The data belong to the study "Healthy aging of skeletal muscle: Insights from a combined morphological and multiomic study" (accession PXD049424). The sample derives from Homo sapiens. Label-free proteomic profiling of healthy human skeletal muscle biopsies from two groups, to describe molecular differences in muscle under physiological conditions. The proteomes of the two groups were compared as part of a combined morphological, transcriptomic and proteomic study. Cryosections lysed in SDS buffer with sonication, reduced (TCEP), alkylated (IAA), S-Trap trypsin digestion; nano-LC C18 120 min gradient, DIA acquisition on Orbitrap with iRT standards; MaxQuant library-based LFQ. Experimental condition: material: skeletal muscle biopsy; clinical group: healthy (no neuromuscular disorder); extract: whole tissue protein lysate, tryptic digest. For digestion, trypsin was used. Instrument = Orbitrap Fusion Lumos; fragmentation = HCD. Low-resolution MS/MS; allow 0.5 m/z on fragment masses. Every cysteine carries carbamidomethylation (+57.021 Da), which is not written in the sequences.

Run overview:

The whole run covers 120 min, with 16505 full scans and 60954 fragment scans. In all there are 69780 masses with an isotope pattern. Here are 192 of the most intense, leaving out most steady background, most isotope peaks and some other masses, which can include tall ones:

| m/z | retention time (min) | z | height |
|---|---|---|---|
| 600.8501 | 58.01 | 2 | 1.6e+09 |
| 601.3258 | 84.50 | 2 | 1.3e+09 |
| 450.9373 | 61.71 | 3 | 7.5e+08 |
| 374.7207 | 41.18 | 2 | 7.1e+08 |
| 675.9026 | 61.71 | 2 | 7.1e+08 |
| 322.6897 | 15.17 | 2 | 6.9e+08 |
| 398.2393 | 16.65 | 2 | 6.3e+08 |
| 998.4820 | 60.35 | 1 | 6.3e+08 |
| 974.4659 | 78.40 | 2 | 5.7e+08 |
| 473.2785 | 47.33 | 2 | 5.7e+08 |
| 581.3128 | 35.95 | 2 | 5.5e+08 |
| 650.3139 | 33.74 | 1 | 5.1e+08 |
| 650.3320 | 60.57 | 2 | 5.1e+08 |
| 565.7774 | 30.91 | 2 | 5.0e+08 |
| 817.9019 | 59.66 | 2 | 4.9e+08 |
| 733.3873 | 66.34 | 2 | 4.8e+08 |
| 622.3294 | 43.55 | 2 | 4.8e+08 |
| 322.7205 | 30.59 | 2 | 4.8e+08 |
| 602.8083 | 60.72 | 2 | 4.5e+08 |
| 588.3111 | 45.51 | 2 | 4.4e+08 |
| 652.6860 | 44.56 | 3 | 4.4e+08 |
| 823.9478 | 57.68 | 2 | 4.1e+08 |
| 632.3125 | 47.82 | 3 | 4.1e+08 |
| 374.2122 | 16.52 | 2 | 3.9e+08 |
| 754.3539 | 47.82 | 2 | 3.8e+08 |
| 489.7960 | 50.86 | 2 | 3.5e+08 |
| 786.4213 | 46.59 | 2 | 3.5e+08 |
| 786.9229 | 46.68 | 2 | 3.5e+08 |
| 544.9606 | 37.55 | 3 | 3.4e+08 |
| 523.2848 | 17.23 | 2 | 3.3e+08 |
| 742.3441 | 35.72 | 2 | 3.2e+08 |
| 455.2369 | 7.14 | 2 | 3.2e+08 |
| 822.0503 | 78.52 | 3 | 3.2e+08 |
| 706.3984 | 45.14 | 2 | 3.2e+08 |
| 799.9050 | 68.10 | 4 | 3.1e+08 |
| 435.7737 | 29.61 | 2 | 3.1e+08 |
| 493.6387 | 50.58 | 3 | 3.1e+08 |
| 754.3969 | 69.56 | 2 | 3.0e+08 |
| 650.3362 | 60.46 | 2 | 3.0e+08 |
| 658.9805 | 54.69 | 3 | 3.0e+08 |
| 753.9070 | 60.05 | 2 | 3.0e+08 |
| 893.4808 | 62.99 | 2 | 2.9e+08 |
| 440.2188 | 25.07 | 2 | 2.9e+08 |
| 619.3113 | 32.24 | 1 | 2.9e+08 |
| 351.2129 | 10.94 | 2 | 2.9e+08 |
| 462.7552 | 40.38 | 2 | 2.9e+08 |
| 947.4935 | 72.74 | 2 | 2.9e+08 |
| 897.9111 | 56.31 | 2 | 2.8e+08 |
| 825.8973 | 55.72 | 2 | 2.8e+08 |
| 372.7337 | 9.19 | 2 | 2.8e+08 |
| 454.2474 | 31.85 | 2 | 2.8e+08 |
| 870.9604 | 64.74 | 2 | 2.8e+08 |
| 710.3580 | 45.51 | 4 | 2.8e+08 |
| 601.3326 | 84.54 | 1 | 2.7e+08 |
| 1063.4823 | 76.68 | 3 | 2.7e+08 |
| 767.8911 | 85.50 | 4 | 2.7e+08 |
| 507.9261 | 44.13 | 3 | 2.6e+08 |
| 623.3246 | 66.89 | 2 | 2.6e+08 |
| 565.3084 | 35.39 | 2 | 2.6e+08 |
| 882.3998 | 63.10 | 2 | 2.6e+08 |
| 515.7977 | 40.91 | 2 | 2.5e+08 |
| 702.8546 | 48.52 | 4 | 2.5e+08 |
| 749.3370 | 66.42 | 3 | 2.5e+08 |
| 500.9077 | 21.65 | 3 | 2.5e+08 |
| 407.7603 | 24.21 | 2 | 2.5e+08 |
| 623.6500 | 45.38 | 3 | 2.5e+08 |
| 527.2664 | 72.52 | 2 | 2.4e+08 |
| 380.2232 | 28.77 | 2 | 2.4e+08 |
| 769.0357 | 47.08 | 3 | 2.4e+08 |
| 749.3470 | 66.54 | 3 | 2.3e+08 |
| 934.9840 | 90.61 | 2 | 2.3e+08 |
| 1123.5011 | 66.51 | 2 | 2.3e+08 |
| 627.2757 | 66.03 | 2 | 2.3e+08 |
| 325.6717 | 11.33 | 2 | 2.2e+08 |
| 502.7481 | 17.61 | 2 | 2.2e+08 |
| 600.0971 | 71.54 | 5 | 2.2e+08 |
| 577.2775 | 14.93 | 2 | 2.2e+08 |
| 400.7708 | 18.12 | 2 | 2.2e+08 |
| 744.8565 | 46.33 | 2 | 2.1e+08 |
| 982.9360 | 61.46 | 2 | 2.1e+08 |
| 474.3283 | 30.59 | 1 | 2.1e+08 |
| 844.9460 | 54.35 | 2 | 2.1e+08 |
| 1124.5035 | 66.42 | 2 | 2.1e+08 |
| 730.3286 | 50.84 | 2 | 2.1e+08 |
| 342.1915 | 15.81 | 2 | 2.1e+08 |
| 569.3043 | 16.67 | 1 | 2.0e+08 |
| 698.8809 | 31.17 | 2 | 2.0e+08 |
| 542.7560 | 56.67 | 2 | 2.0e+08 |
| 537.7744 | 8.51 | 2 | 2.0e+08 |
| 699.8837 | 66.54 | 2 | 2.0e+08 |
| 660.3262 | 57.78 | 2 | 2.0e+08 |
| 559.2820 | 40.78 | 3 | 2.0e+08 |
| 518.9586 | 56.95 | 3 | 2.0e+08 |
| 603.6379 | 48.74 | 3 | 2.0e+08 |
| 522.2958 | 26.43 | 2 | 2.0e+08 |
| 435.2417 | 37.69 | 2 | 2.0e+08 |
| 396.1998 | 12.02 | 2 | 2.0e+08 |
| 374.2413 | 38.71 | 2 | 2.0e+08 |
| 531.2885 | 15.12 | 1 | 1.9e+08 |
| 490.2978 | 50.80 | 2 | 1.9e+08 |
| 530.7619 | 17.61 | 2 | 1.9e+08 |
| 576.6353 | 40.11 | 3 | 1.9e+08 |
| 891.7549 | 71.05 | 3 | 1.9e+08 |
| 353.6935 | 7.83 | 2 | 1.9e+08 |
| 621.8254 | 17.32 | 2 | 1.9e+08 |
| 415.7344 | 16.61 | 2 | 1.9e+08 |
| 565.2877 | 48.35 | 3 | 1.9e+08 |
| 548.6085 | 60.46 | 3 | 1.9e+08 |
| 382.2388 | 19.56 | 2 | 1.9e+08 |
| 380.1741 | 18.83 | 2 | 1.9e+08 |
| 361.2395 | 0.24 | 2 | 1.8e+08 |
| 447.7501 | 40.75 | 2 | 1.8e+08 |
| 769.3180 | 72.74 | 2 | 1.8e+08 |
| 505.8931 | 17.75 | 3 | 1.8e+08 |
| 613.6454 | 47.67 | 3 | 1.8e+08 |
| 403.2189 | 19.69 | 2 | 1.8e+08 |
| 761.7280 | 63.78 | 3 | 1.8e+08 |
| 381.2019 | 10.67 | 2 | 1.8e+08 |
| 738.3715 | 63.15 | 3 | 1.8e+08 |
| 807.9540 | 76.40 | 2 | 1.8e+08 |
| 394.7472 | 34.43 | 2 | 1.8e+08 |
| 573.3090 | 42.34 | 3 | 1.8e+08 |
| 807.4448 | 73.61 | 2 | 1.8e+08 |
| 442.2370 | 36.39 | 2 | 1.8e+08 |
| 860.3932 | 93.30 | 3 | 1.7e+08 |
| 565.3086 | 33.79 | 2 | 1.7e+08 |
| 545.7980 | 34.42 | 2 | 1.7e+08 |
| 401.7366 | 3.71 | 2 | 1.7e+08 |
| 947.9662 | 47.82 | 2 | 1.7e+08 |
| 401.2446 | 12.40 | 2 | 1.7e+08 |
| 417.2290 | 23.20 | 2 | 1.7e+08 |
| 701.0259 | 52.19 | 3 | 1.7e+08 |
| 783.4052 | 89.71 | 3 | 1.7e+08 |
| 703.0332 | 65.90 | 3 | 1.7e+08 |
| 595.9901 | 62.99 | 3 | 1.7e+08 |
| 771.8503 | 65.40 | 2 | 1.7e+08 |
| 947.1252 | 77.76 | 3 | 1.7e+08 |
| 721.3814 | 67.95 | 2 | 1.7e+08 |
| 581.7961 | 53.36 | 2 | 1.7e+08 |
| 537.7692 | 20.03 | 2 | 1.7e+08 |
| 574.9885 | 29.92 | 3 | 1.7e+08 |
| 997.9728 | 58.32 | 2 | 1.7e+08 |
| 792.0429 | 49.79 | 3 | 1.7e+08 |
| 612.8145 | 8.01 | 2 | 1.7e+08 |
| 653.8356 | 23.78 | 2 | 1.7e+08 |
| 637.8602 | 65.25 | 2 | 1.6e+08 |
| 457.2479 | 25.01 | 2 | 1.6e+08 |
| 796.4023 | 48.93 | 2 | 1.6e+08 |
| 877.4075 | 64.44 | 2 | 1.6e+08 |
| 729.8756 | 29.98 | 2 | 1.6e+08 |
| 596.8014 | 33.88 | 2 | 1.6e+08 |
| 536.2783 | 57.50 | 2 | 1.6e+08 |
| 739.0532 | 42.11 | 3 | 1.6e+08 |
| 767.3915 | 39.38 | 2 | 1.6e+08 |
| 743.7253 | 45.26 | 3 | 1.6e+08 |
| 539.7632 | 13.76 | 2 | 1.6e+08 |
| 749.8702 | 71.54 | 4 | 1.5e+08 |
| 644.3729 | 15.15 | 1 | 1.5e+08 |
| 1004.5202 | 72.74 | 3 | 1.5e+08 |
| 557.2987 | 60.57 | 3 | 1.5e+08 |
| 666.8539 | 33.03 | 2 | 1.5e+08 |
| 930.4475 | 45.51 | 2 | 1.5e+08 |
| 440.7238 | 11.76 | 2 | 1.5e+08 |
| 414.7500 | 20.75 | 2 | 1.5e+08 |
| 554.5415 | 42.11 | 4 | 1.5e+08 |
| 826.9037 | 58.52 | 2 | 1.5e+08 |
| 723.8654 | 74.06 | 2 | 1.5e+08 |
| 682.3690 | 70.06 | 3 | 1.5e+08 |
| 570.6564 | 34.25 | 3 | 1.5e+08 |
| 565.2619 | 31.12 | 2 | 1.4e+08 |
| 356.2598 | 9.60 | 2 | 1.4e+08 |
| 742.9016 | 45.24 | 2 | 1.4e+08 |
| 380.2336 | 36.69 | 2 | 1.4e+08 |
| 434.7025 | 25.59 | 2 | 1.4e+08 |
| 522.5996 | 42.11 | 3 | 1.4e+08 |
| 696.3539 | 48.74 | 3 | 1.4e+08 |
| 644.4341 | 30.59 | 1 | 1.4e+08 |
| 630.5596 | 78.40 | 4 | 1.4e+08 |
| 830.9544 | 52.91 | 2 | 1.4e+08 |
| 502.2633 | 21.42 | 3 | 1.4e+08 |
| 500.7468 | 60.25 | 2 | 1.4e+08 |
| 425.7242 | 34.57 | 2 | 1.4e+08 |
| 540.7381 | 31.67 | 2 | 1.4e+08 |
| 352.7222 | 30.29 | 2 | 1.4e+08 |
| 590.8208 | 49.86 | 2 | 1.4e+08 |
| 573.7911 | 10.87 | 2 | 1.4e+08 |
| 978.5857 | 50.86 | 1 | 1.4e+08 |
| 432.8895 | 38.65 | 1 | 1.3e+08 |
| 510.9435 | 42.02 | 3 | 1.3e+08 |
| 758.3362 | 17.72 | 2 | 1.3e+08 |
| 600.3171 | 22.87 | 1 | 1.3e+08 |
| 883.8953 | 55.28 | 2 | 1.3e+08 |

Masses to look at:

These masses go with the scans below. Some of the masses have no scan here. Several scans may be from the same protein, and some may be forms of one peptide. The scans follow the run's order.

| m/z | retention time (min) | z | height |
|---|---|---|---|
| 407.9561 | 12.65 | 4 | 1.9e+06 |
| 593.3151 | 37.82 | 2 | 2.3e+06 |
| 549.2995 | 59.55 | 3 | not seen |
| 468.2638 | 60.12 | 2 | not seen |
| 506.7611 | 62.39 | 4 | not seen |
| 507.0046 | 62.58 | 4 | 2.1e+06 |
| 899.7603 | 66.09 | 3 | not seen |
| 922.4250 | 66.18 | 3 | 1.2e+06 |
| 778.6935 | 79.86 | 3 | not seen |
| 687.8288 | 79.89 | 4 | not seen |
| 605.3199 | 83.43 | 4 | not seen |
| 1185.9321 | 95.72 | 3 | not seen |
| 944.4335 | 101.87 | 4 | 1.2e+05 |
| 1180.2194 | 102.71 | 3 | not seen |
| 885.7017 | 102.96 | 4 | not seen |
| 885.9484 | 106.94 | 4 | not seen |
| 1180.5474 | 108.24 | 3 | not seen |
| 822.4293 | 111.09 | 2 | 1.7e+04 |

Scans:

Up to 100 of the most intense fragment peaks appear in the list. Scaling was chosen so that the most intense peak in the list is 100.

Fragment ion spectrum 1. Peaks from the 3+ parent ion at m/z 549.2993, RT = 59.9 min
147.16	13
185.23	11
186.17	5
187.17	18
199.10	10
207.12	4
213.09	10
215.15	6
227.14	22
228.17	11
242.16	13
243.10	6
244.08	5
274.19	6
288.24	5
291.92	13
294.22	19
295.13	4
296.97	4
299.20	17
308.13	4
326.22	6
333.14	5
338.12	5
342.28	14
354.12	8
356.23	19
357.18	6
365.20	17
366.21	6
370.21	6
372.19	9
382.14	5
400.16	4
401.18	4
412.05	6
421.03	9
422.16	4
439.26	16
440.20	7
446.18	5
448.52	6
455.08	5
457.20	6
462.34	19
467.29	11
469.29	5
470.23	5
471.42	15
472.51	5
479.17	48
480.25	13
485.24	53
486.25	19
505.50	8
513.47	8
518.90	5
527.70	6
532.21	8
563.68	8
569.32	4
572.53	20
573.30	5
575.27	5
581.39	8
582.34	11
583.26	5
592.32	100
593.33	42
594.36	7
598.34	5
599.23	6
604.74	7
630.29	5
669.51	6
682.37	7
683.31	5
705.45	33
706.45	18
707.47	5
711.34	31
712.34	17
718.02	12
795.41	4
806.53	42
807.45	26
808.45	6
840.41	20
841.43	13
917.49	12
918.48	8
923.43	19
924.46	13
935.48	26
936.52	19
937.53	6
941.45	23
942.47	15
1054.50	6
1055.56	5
Ions assigned:
147.16,y1
242.16,b2
291.92,b6++
294.22,y2
299.20,b3
342.28,a4
356.23,b7++
365.20,y3
366.21,y3 M+1
370.21,b4
421.03,b8++
467.29,b5-H2O
471.42,b9++
479.17,y4
480.25,y4 M+1
485.24,b5
486.25,b5 M+1
581.39,y10++
582.34,b6
583.26,b6 M+1
592.32,y5
593.33,y5 M+1
705.45,y6
706.45,y6 M+1
711.34,b7
712.34,b7 M+1
806.53,y7
807.45,y7 M+1
840.41,b8
841.43,b8 M+1
917.49,y8-H2O
923.43,b9-H2O
924.46,b9-H2O M+1
935.48,y8
936.52,y8 M+1
941.45,b9
942.47,b9 M+1
1054.50,b10
1055.56,b10 M+1
Proposed peptide: LKGADPEETILNAFK
Conf.: 99%
Protein: Myosin regulatory light chain 2, ventricular/cardiac muscle isoform (MYL2, P10916)

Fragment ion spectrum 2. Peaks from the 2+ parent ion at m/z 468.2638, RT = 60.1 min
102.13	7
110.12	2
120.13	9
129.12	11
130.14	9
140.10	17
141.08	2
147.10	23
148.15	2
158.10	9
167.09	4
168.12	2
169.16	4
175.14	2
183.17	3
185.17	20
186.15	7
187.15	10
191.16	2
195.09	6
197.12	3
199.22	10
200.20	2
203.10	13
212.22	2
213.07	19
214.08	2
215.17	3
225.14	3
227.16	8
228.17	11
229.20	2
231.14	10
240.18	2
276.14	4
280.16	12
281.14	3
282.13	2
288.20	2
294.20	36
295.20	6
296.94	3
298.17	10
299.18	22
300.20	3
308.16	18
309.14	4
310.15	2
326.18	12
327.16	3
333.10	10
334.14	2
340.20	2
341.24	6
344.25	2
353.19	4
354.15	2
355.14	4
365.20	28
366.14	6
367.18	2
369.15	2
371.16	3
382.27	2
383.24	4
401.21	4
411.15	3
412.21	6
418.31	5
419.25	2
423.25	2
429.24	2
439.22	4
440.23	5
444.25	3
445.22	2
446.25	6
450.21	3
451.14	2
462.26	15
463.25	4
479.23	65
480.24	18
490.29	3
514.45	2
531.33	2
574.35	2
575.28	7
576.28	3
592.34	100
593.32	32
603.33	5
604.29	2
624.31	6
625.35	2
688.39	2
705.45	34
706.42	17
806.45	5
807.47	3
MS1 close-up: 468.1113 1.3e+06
Relative to scan 1, the neutral mass is about 710.36 Da lighter. Shared peaks include that scan's y1, y2, y3, y4, y5, y6 and y7. Shifted by that mass: that scan's b9 to 231.14 (b2 here), b10 to 344.25 (b3 here).
Ions assigned:
102.13,a1
120.13,imm F
129.12,y1-H2O
147.10,y1
203.10,a2
213.07,b2-H2O
231.14,b2
276.14,y2-H2O
294.20,y2
326.18,b3-H2O
344.25,b3
365.20,y3
366.14,y3 M+1
439.22,b4-H2O
462.26,y4-NH3
463.25,y4-NH3 M+1
479.23,y4
480.24,y4 M+1
575.28,y5-NH3
576.28,y5-NH3 M+1
592.34,y5
593.32,y5 M+1
624.31,b6-H2O
688.39,y6-NH3
705.45,y6
706.42,y6 M+1
806.45,y7
807.47,y7 M+1
Proposed peptide: ETILNAFK
Conf.: 99%
Protein: Myosin regulatory light chain 2, ventricular/cardiac muscle isoform (MYL2, P10916) (or a close relative)

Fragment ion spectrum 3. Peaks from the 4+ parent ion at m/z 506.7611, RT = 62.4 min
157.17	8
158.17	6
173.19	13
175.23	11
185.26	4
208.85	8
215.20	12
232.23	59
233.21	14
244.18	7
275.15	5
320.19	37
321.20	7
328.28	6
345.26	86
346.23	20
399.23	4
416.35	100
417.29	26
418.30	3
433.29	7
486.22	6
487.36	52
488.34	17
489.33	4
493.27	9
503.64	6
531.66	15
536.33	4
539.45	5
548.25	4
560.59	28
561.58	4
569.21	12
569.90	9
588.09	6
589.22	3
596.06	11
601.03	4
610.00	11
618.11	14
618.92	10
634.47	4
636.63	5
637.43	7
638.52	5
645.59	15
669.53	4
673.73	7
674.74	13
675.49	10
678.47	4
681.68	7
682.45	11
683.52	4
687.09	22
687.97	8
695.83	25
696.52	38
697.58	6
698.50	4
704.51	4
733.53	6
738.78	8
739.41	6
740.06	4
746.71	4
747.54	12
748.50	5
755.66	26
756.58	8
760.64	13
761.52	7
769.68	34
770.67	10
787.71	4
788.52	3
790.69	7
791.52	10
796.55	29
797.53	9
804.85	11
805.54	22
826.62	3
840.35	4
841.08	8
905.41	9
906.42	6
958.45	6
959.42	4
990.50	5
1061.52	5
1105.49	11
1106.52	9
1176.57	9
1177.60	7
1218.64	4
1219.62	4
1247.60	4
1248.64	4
Ions assigned:
157.17,y1-H2O
173.19,b2 or y3++
175.23,y1
208.85,y4++
215.20,y2-NH3
232.23,y2
244.18,y5++
320.19,b3
328.28,y3-NH3
345.26,y3
416.35,y4
417.29,y4 M+1
433.29,b4
487.36,y5
488.34,y5 M+1
493.27,y13+++
548.25,b5
560.59,y10++
569.21,y15+++
618.11,y11++ or y16+++
634.47,y6
645.59,b11++
674.74,y12++
687.09,b12-H2O++
695.83,b12++
738.78,y13++
760.64,b13-H2O++
769.68,b13++
804.85,b14++
905.41,b8
906.42,b8 M+1
Proposed peptide: DGFIDKNDLRDTFAALGR
Conf.: 99%
Protein: Myosin regulatory light chain 2, ventricular/cardiac muscle isoform (MYL2, P10916)

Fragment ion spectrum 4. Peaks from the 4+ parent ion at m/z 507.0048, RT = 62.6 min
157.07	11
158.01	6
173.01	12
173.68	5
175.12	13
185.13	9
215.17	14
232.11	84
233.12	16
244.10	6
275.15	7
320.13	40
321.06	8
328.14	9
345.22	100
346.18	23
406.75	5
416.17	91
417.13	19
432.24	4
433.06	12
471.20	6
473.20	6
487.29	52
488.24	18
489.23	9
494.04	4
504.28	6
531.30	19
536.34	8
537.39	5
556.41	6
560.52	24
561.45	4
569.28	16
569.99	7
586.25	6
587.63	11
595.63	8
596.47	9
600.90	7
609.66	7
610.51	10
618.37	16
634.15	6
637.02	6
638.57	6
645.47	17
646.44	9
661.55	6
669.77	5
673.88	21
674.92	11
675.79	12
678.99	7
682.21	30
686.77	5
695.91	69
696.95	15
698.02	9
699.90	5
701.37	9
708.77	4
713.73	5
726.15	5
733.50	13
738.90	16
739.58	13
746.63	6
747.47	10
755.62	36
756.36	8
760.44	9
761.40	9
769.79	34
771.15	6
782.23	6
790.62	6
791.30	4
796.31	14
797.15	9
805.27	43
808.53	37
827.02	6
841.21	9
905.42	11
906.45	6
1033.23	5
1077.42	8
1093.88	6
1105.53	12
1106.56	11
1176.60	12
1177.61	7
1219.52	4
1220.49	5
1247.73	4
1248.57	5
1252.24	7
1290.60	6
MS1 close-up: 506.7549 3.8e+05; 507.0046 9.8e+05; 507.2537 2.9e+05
Ions assigned:
157.07,y1-H2O
173.01,b2
175.12,y1
215.17,y2-NH3
232.11,y2
244.10,y5++
320.13,b3
345.22,y3
416.17,y4
417.13,y4 M+1
433.06,b4
487.29,y5
488.24,y5 M+1
560.52,y10++
675.79,y12++
739.58,y13++
769.79,b13++
791.30,b7
796.31,b14-H2O++
805.27,b14++
841.21,b15++
1290.60,b11
Proposed peptide: DGFIDKN[Deamidated]DLRDTFAALGR
Conf.: 20%
Other contenders: DGFIDKNDLR[Deamidated]DTFAALGR, 20%; DGFIDKNDLRDTFAALGR with an M+1 precursor, 10%
Protein: Myosin regulatory light chain 2, ventricular/cardiac muscle isoform (MYL2, P10916), if the peptide is right

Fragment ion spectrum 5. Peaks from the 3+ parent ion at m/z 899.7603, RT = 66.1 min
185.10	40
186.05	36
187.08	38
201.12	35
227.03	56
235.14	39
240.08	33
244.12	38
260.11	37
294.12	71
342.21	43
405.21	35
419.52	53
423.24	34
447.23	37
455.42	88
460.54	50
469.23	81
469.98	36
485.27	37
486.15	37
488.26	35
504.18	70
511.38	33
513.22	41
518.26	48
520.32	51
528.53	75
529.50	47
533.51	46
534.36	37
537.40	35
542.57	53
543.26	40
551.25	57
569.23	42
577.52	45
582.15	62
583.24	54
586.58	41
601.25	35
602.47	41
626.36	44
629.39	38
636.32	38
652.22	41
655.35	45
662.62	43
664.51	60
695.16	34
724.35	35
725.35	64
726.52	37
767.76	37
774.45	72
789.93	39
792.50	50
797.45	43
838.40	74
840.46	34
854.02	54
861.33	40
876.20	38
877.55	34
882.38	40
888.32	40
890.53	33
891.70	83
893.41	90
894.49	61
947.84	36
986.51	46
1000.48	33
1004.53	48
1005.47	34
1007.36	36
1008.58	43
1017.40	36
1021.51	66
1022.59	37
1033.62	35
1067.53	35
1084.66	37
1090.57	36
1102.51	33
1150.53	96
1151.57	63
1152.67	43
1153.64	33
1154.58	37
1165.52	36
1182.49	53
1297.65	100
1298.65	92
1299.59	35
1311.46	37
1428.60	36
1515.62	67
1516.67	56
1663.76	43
Ions assigned:
294.12,y2
423.24,y3
518.26,b10++
551.25,y4
655.35,b7
724.35,b8-H3PO4
725.35,b14-H3PO4++
774.45,b14++
789.93,b15-H3PO4++
792.50,y6
838.40,b9-H3PO4
854.02,b16-H3PO4++
893.41,y7
894.49,y7 M+1
1017.40,b18++ or b10-H2O
1021.51,y8
1022.59,y8 M+1
1150.53,y9
1151.57,y9 M+1
1182.49,b11
1297.65,y10
1298.65,y10 M+1
1428.60,y11
1515.62,y12
1516.67,y12 M+1
Proposed peptide: KRAGGANS[Phospho]NVFSMFEQTQIQEFK
Conf.: 80%
Protein: Myosin regulatory light chain 2, ventricular/cardiac muscle isoform (MYL2, P10916), if the peptide is right

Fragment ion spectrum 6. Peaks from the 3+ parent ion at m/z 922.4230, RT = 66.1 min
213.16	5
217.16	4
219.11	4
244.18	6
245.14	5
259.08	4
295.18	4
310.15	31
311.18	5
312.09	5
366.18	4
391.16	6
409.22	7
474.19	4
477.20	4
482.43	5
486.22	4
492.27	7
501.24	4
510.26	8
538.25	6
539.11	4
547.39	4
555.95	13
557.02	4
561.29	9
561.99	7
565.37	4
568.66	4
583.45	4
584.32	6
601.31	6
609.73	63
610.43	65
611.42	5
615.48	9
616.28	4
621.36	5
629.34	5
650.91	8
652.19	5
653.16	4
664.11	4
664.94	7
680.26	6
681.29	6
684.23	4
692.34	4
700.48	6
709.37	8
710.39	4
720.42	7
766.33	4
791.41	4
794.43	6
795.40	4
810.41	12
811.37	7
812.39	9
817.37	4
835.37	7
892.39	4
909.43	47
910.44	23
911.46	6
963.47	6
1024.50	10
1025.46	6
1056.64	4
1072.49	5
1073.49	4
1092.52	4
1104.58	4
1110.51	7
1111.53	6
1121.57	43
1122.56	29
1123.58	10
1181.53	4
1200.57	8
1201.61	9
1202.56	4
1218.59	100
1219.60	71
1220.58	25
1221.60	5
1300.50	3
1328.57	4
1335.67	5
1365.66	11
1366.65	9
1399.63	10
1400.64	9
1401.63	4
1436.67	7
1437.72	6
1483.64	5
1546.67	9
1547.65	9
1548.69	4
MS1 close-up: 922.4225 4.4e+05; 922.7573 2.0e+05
Ions assigned:
217.16,b2-H2O
310.15,y2
474.19,b4-H2O
492.27,b4
538.25,y4
555.95,b9++
610.43,y11++
621.36,b5
700.48,b12++
720.42,b6
817.37,b7-H2O
835.37,b7
892.39,y8-H2O
910.44,y8
911.46,y8 M+1
963.47,b8
1092.52,b9-H2O
1104.58,y10-H2O
1110.51,b9
1111.53,b9 M+1
1122.56,y10
1123.58,y10 M+1
1201.61,y11-H2O
1219.60,y11
1220.58,y11 M+1
1328.57,b11
1399.63,b12
1400.64,b12 M+1
1546.67,b13
1547.65,b13 M+1
Proposed peptide: FSKEEVDQM[Oxidation]FAAFPPDVTGN[Deamidated]LDYK
Conf.: 65%
Other contenders: FSKEEVDQM[Oxidation]FAAFPPDVTGNLDYK with an M+1 precursor, 20%
The extra dalton could be deamidation or an isotope peak.
Protein: Myosin regulatory light chain 2, ventricular/cardiac muscle isoform (MYL2, P10916)

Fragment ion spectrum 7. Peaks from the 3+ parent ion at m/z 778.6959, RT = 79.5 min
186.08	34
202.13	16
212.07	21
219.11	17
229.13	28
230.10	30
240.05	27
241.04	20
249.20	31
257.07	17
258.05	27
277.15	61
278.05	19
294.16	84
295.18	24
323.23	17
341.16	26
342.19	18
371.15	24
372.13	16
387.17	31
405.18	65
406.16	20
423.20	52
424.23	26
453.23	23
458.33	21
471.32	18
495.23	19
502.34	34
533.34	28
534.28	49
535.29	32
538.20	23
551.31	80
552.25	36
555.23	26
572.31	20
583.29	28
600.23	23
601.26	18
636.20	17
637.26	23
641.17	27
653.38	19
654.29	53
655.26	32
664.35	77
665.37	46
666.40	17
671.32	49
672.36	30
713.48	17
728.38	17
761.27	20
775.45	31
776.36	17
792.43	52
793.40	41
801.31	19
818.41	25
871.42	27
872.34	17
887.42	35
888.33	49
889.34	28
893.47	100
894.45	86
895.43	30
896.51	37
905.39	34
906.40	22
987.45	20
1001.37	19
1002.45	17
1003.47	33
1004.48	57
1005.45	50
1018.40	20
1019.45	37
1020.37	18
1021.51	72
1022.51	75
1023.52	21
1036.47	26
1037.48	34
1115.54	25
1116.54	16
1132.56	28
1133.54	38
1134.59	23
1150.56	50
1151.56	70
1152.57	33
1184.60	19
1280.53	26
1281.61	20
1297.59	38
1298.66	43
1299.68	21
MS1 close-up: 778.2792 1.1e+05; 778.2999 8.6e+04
Ions assigned:
186.08,b3
212.07,y3++
229.13,a4
257.07,b4
294.16,y2
371.15,b5
423.20,y3
453.23,b10++
458.33,b6
551.31,y4
552.25,y4 M+1
555.23,b7-NH3
572.31,b7
583.29,b12-H2O++
654.29,b8-NH3
664.35,y5
671.32,b8
793.40,y6
801.31,b9-NH3
818.41,b9
894.45,y7
895.43,y7 M+1
905.39,b10
906.40,b10 M+1
1018.40,b11-H2O
1022.51,y8
1023.52,y8 M+1
1036.47,b11
1151.56,y9
1152.57,y9 M+1
1298.66,y10
1299.68,y10 M+1
Proposed peptide: AGGANSNVFSMFEQTQ[Deamidated]IQEFK
Conf.: 40%
Other contenders: AGGANSNVFSMFEQTQIQ[Deamidated]EFK, 30%; AGGANSNVFSMFEQTQIQEFK with an M+1 precursor, 10%; AGGANSNVFSMFEQ[Deamidated]TQIQEFK, 5%
Protein: Myosin regulatory light chain 2, ventricular/cardiac muscle isoform (MYL2, P10916)

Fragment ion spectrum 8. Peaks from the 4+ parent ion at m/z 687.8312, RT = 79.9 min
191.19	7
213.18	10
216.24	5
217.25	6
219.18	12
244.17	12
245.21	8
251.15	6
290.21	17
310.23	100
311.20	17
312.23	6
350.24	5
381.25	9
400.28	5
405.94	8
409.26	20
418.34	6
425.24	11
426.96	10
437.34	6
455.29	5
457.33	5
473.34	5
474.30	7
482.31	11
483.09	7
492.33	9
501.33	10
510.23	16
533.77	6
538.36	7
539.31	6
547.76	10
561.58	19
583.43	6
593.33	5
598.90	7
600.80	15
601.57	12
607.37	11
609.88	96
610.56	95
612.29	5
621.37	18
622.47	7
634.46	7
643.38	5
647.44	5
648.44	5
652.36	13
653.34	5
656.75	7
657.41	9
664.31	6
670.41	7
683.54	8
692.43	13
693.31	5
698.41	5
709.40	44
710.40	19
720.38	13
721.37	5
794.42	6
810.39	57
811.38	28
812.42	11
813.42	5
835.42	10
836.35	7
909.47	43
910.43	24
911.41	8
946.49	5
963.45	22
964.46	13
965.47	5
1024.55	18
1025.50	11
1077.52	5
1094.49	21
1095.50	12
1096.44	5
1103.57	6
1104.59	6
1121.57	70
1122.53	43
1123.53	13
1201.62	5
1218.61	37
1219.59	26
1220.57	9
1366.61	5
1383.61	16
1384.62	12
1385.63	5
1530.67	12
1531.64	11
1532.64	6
Ions assigned:
213.18,y3++
310.23,y2
418.34,b7++
425.24,y3
455.29,y8++
474.30,b4-H2O
482.31,b8++
492.33,b4
538.36,y4
547.76,b9++
561.58,y10++
593.33,a5
609.88,y11++
621.37,b5 or b10++
652.36,y5
653.34,y5 M+1
709.40,y6
710.40,y6 M+1
720.38,b6
721.37,b6 M+1
810.39,y7
811.38,y7 M+1
835.42,b7
836.35,b7 M+1
909.47,y8
910.43,y8 M+1
946.49,b8-NH3
963.45,b8
964.46,b8 M+1
1024.55,y9
1025.50,y9 M+1
1077.52,b9-NH3
1094.49,b9
1095.50,b9 M+1
1103.57,y10-H2O
1121.57,y10
1122.53,y10 M+1
1201.62,y11-NH3
1218.61,y11
1219.59,y11 M+1
1366.61,b12-NH3
1383.61,b12
1384.62,b12 M+1
1530.67,b13
1531.64,b13 M+1
Proposed peptide: FSKEEVDQMFAAFPPDVTGNLDYK
Conf.: 90%
Protein: Myosin regulatory light chain 2, ventricular/cardiac muscle isoform (MYL2, P10916)

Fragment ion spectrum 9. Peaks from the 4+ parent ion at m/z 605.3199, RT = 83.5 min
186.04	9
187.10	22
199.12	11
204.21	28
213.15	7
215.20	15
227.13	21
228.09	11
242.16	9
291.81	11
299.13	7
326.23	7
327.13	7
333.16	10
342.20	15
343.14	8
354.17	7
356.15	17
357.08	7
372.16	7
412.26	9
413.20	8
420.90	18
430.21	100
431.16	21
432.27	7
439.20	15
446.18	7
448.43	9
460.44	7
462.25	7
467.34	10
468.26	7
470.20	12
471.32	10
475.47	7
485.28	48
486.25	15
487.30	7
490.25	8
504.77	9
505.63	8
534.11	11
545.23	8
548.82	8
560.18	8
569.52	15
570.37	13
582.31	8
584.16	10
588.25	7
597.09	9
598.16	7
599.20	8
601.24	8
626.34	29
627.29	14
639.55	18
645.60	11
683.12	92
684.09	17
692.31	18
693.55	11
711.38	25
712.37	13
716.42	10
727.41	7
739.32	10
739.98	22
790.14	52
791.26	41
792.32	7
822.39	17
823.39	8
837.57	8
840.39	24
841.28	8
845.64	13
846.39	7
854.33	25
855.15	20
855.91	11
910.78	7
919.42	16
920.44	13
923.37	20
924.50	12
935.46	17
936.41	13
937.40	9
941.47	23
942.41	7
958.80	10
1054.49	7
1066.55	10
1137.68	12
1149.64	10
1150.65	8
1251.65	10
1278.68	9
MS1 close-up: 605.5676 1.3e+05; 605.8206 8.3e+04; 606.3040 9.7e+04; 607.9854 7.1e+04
Compared with scan 1, the neutral mass is about 772.37 Da heavier. Recurring here: scan 1's b6, b6++, b7, b7++, b8, b8++, b9 and b10. Shifted by that mass: that scan's y2 to 1066.55 (y9 here), y3 to 1137.68 (y10 here), y4 to 1251.65 (y11 here).
Ions assigned:
187.10,y2-NH3
204.21,y2
242.16,b2
291.81,b6++
299.13,b3
333.16,y3
342.20,a4
356.15,b7++
420.90,b8++
430.21,y4
431.16,y4 M+1
460.44,y8++
485.28,b5
486.25,b5 M+1
545.23,y5
569.52,y10++
582.31,b6
626.34,y11++
683.12,y12++
692.31,y6
711.38,b7
712.37,b7 M+1
739.32,y13++ or b20+++
790.14,y14++
822.39,b8-H2O
840.39,b8
841.28,b8 M+1
919.42,y8 or y16++
941.47,b9
942.41,b9 M+1
1054.49,b10
1066.55,y9
1137.68,y10
1149.64,b11-H2O
1150.65,b11-H2O M+1
1251.65,y11
Proposed peptide: LKGADPEETILNAFKVFDPEGK
Conf.: 99%
Protein: Myosin regulatory light chain 2, ventricular/cardiac muscle isoform (MYL2, P10916)

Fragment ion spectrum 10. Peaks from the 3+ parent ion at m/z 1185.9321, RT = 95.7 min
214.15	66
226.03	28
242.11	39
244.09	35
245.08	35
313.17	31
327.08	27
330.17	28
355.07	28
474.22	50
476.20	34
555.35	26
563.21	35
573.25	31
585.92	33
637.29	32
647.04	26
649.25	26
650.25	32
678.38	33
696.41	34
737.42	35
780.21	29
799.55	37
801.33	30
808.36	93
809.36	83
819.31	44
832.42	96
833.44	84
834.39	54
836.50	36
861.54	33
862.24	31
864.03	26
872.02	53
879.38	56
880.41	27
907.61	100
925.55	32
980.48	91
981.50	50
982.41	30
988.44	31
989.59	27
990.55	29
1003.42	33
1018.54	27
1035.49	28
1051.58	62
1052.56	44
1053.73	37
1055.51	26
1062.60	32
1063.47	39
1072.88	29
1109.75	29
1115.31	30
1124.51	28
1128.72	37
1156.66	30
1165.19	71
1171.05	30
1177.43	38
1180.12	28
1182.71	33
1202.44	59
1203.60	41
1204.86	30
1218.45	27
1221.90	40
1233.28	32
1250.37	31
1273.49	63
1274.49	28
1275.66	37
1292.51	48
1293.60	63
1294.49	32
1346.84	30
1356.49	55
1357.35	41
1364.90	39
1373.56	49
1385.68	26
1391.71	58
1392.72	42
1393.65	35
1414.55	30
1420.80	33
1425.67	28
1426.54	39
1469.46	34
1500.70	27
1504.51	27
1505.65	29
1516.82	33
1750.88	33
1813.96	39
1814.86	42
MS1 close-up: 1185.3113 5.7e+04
Ions assigned:
214.15,b2
313.17,b3
555.35,b5
585.92,b10++
836.50,b14++
872.02,b15++
907.61,y16++
988.44,y8
1180.12,prec-H2O+++
1414.55,b12 or b25++
1813.96,y16
1814.86,y16 M+1
Proposed peptide: VNVKNEEIDEMIKEAPGPINFTVFLTM[Oxidation]FGEK
Conf.: 85%
Protein: Myosin regulatory light chain 2, ventricular/cardiac muscle isoform (MYL2, P10916)

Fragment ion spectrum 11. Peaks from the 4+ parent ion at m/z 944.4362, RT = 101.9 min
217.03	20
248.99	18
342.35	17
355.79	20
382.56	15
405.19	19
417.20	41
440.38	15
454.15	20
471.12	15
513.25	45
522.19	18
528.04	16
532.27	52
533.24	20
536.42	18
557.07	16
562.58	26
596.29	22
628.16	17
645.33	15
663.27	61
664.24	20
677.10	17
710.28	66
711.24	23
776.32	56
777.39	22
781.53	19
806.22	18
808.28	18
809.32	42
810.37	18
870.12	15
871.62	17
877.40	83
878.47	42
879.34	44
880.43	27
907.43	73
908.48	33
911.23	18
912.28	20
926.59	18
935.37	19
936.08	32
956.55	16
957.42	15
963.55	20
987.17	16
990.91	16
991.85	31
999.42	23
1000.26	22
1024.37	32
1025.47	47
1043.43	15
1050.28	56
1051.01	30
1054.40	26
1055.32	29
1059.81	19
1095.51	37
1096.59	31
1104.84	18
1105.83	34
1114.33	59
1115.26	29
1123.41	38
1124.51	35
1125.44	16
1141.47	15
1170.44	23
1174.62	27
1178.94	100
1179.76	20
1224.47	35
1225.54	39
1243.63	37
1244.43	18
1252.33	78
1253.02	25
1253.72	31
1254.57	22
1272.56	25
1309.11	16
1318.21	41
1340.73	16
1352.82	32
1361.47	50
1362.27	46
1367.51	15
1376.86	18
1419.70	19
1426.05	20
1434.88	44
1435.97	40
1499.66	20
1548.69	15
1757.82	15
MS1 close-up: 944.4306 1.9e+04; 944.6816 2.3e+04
Ions assigned:
355.79,b8-H3PO4++
417.20,y3
454.15,b9++
522.19,b11-H3PO4++
532.27,y4
533.24,y4 M+1
596.29,b7-H3PO4
645.33,y5-H2O
663.27,y5
664.24,y5 M+1
710.28,b8-H3PO4 or b13++
776.32,y6
777.39,y6 M+1
808.28,b8
809.32,b9-H3PO4
810.37,b9-H3PO4 M+1
877.40,y7
878.47,y7 M+1
907.43,b9
908.48,b9 M+1
956.55,b10-H3PO4
999.42,y16++
1024.37,y8
1025.47,b19-H3PO4++
1043.43,b11-H3PO4
1050.28,y17++
1054.40,b10
1095.51,y9
1096.59,y9 M+1
1114.33,y18++
1123.41,b11-H2O
1141.47,b11
1174.62,b12-H3PO4
1178.94,y19++
1224.47,y10
1252.33,y20++
1272.56,b12
1340.73,b23++
1361.47,y22++
1419.70,b13
1434.88,y23++
1499.66,y12
1548.69,b14
Proposed peptide: RAGGANS[Phospho]NVFSMFEQTQIQEFKEAFTIMDQNR
Conf.: 90%
Protein: Myosin regulatory light chain 2, ventricular/cardiac muscle isoform (MYL2, P10916)

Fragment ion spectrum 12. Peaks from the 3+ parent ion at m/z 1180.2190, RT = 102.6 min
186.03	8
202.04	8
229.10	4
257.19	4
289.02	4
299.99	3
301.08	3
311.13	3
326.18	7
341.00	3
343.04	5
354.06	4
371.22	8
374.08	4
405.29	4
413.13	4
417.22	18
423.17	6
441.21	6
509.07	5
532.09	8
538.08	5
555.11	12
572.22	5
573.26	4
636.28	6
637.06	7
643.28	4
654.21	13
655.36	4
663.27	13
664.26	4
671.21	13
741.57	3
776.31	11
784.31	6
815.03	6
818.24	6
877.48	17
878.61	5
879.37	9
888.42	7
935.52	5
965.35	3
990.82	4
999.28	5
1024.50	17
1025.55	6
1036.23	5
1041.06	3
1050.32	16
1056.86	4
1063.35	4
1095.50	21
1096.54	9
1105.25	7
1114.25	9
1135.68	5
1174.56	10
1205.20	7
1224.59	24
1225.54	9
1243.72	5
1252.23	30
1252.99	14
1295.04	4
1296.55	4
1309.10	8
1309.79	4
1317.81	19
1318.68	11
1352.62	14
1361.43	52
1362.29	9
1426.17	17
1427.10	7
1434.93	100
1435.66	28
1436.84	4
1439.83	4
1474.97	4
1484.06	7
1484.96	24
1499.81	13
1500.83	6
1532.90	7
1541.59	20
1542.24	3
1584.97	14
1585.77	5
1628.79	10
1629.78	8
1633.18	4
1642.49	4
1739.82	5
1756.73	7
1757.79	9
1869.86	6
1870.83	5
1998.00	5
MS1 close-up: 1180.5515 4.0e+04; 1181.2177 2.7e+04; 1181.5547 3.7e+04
Compared with scan 11, this peptide measures about 236.08 Da lighter. Recurring here: that scan's y9, y10, y12, y17++, y18++, y20++, y22++ and y23++. Shifted by that mass: scan 11's b8 to 572.22 (b7 here), b9 to 671.21 (b8 here), b10 to 818.24 (b9 here).
Ions assigned:
186.03,b3
229.10,a4
257.19,b4
289.02,y2
354.06,b5-NH3
371.22,b5
417.22,y3
441.21,b6-NH3
532.09,y4
555.11,b7-NH3
572.22,b7
643.28,a8
654.21,b8-NH3
655.36,b8-NH3 M+1
663.27,y5
664.26,y5 M+1
671.21,b8
776.31,y6
815.03,y13++
818.24,b9
877.48,y7
878.61,y7 M+1
888.42,b10-NH3
935.52,y15++
1024.50,y8
1025.55,y8 M+1
1041.06,y17-H2O++
1050.32,y17++
1095.50,y9
1096.54,y9 M+1
1114.25,y18++
1174.56,prec-H2O+++
1224.59,y10
1225.54,y10 M+1
1252.23,y20++
1309.10,y21-NH3++ or y21-H2O++
1317.81,y21++
1352.62,y11
1361.43,y22++
1434.93,y23++
1499.81,y12
1500.83,y12 M+1
1541.59,b15
1584.97,y26++
1628.79,y13
1629.78,y13 M+1
1739.82,y14-NH3
1756.73,y14
1757.79,y14 M+1
1869.86,y15
1870.83,y15 M+1
1998.00,y16
Proposed peptide: AGGANSNVFSMFEQTQIQEFKEAFTIMDQNR
Conf.: 99%
Protein: Myosin regulatory light chain 2, ventricular/cardiac muscle isoform (MYL2, P10916)

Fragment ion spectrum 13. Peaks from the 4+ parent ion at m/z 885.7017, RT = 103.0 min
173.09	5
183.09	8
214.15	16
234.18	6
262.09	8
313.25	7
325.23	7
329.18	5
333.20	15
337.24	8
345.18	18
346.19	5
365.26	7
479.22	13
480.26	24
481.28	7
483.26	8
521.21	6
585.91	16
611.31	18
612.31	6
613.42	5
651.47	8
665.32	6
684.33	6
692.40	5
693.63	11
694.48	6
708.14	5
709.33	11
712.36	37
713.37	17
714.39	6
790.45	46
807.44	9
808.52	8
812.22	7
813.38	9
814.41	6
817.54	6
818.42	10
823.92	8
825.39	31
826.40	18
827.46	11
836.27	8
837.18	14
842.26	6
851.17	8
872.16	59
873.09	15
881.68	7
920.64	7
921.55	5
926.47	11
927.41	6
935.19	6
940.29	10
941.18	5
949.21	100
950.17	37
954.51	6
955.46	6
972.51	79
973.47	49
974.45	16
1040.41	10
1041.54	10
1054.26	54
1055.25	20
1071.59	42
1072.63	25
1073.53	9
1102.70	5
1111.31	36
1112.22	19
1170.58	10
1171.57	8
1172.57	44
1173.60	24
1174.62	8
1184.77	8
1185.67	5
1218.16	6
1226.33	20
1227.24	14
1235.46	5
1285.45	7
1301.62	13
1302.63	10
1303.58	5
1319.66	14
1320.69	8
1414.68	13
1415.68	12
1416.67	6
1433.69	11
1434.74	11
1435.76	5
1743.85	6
Compared with scan 10, the neutral mass is about 16.00 Da lighter. Shared peaks include scan 10's b2, b3, b10++ and b15++. Moved by the same mass: that scan's y8 to 972.51.
Ions assigned:
214.15,b2
313.25,b3
333.20,y3
480.26,y4
481.28,y4 M+1
521.21,b9++
585.91,b10++
611.31,y5
612.31,y5 M+1
684.33,b6
712.36,y6
713.37,y6 M+1
790.45,b21+++ or y21+++
807.44,y7-H2O
813.38,b7
825.39,y7
826.40,y7 M+1
872.16,b15++
920.64,b16++
926.47,b8
927.41,b8 M+1
935.19,y17++
949.21,b17++
954.51,y8-H2O
972.51,y8
973.47,y8 M+1
1041.54,b9
1054.26,b19++
1071.59,y9
1072.63,y9 M+1
1111.31,b20++
1170.58,b10
1171.57,b10 M+1
1172.57,y10
1173.60,y10 M+1
1184.77,b21++
1226.33,b22-H2O++
1301.62,b11
1319.66,y11
1320.69,y11 M+1
1414.68,b12
1433.69,y12
1434.74,y12 M+1
Proposed peptide: VNVKNEEIDEMIKEAPGPINFTVFLTMFGEK
Conf.: 99%
Protein: Myosin regulatory light chain 2, ventricular/cardiac muscle isoform (MYL2, P10916)

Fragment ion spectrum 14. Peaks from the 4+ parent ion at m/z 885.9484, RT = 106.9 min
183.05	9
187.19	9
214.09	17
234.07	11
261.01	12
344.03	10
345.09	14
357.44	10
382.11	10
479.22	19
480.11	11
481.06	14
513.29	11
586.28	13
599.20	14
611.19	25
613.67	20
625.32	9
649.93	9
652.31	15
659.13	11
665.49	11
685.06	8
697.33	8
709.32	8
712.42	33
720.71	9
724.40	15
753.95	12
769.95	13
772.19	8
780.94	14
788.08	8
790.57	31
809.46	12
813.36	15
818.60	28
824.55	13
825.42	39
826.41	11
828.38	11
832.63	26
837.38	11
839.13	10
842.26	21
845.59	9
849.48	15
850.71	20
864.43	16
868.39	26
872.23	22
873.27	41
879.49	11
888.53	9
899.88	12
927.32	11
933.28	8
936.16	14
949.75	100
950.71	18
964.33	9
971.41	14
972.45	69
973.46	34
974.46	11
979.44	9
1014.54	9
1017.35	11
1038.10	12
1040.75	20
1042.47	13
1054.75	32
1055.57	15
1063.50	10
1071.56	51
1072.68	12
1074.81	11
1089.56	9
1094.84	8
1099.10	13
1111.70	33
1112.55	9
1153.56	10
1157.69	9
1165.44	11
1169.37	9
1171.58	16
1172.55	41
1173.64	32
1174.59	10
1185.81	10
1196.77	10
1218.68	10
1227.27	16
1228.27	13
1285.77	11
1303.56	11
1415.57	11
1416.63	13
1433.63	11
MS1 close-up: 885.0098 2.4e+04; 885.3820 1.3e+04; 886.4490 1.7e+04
Against scan 13, this peptide measures about 0.99 Da heavier. The peaks in common include that scan's b20++, y5, y6, y7, y8, y9, y10 and y12.
Ions assigned:
214.09,b2
586.28,b10++
611.19,y5
712.42,y6
790.57,b21+++
825.42,y7
826.41,y7 M+1
949.75,b17++
972.45,y8
973.46,y8 M+1
1042.47,b9
1054.75,b19++
1063.50,y19++
1071.56,y9
1072.68,y9 M+1
1111.70,b20++
1153.56,b10-H2O
1171.58,b10
1172.55,y10
1173.64,y10 M+1
1185.81,y21++
1415.57,b12 or b25++
1416.63,y12-NH3
1433.63,y12
Proposed peptide: VNVKN[Deamidated]EEIDEMIKEAPGPINFTVFLTMFGEK
Conf.: 70%
Other contenders: VN[Deamidated]VKNEEIDEMIKEAPGPINFTVFLTMFGEK, 10%
The site of the modification is ambiguous.
Protein: Myosin regulatory light chain 2, ventricular/cardiac muscle isoform (MYL2, P10916)

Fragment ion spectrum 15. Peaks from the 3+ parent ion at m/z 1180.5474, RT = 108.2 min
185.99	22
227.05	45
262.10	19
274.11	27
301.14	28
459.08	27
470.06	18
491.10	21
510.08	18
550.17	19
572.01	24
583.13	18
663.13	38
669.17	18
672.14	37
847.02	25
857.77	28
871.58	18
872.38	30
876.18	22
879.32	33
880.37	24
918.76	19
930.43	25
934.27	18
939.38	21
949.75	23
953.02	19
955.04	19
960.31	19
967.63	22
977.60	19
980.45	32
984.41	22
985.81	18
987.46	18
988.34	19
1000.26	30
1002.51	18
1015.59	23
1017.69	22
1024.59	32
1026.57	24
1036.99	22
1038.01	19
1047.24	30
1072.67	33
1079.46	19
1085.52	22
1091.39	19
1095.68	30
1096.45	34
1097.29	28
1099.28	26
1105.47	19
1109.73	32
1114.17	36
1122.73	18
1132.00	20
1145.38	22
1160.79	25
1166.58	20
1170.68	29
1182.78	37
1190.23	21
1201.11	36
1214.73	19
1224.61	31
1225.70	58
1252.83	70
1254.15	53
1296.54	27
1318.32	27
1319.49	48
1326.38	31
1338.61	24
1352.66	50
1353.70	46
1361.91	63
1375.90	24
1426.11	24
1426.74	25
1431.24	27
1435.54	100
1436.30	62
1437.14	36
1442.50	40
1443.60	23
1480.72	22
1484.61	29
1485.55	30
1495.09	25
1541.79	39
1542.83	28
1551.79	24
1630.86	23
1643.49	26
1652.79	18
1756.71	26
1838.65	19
Ions assigned:
185.99,b3
663.13,y5
879.32,y21+++ or y14++
1024.59,y8
1085.52,b20-H2O++
1095.68,y9
1166.58,b12-NH3
1224.61,y10
1252.83,y20++
1318.32,y21++
1352.66,y11
1353.70,y11 M+1
1361.91,y22++
1435.54,y23++
1484.61,y24++
1541.79,y25++
1756.71,y14
Proposed peptide: AGGANSNVFSMFEQ[Deamidated]TQIQEFKEAFTIMDQNR
Conf.: 40%
Other contenders: AGGANSNVFSMFEQTQ[Deamidated]IQEFKEAFTIMDQNR, 25%; AGGANSNVFSMFEQTQIQ[Deamidated]EFKEAFTIMDQNR, 15%
The site of the modification is ambiguous.
Protein: Myosin regulatory light chain 2, ventricular/cardiac muscle isoform (MYL2, P10916)

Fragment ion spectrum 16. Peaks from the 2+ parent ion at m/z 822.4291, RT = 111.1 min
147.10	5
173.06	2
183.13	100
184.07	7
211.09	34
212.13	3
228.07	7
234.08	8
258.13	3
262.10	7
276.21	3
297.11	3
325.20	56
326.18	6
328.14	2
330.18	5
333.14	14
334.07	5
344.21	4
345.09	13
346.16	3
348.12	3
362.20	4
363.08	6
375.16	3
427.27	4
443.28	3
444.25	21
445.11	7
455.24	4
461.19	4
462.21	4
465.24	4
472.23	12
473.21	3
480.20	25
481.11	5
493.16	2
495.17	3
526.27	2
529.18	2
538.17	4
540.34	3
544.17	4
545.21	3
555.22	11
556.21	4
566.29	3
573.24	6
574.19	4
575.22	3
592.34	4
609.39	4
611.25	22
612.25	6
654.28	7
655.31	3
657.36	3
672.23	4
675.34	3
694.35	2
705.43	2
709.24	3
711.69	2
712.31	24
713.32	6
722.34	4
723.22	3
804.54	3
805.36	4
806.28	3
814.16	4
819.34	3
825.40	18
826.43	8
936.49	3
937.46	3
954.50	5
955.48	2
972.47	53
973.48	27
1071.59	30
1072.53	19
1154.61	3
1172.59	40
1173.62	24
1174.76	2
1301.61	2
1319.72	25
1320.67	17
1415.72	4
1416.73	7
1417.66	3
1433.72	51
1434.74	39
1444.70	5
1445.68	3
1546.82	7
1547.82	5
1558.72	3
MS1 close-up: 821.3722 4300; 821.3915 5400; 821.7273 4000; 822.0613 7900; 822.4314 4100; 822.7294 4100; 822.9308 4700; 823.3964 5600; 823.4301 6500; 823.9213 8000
Relative to scan 13, this peptide measures about 1895.93 Da lighter. Shared peaks include scan 13's y5, y6, y7, y8, y9, y10, y11 and y12.
Ions assigned:
147.10,y1
183.13,a2
211.09,b2
258.13,y2-H2O
276.21,y2
297.11,a3
325.20,b3
333.14,y3
444.25,a4
455.24,b4-NH3
472.23,b4
473.21,b4 M+1
480.20,y4
481.11,y4 M+1
555.22,b5-H2O
573.24,b5
611.25,y5
612.25,y5 M+1
654.28,b6-H2O
694.35,y6-H2O
712.31,y6
713.32,y6 M+1
819.34,b7
825.40,y7
826.43,y7 M+1
954.50,y8-H2O
972.47,y8
973.48,y8 M+1
1071.59,y9
1072.53,y9 M+1
1154.61,y10-H2O
1172.59,y10
1173.62,y10 M+1
1301.61,y11-H2O
1319.72,y11
1320.67,y11 M+1
1415.72,y12-H2O
1416.73,y12-NH3
1417.66,y12-NH3 M+1
1433.72,y12
1434.74,y12 M+1
1546.82,y13
1547.82,y13 M+1
Proposed peptide: PINFTVFLTMFGEK
Conf.: 99%
Protein: Myosin regulatory light chain 2, ventricular/cardiac muscle isoform (MYL2, P10916) (or a close relative)

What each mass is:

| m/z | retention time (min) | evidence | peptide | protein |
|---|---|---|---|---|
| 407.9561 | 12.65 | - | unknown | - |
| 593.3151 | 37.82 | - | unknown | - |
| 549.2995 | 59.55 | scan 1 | LKGADPEETILNAFK | MYL2 |
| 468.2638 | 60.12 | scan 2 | ETILNAFK | MYL2 (or a close relative) |
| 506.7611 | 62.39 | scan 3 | DGFIDKNDLRDTFAALGR | MYL2 |
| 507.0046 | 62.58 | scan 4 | DGFIDKN[Deamidated]DLRDTFAALGR (only a guess) | MYL2, if the peptide is right |
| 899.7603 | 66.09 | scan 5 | KRAGGANS[Phospho]NVFSMFEQTQIQEFK (uncertain) | MYL2, if the peptide is right |
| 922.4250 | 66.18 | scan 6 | FSKEEVDQM[Oxidation]FAAFPPDVTGN[Deamidated]LDYK (uncertain) | MYL2 |
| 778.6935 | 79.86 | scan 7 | AGGANSNVFSMFEQTQ[Deamidated]IQEFK (modification uncertain) | MYL2 |
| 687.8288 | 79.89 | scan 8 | FSKEEVDQMFAAFPPDVTGNLDYK | MYL2 |
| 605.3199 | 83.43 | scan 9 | LKGADPEETILNAFKVFDPEGK | MYL2 |
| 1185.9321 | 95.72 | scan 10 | VNVKNEEIDEMIKEAPGPINFTVFLTM[Oxidation]FGEK | MYL2 |
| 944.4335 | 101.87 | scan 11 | RAGGANS[Phospho]NVFSMFEQTQIQEFKEAFTIMDQNR | MYL2 |
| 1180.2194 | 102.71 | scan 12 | AGGANSNVFSMFEQTQIQEFKEAFTIMDQNR | MYL2 |
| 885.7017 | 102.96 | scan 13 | VNVKNEEIDEMIKEAPGPINFTVFLTMFGEK | MYL2 |
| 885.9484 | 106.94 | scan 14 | VNVKN[Deamidated]EEIDEMIKEAPGPINFTVFLTMFGEK (site uncertain) | MYL2 |
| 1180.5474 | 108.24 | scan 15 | AGGANSNVFSMFEQ[Deamidated]TQIQEFKEAFTIMDQNR (site uncertain) | MYL2 |
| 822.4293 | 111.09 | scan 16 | PINFTVFLTMFGEK | MYL2 (or a close relative) |

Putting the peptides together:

- Scans 1, 2, 3, 6, 7, 8, 9, 10, 11, 12, 13, 14, 15 and 16: 10 peptides of Myosin regulatory light chain 2, ventricular/cardiac muscle isoform (MYL2, P10916). These scans cover residues 9-111 and 130-153 of its 166 residues. 2 of the peptides could also come from a close relative. Scans 4 and 5 may belong here too.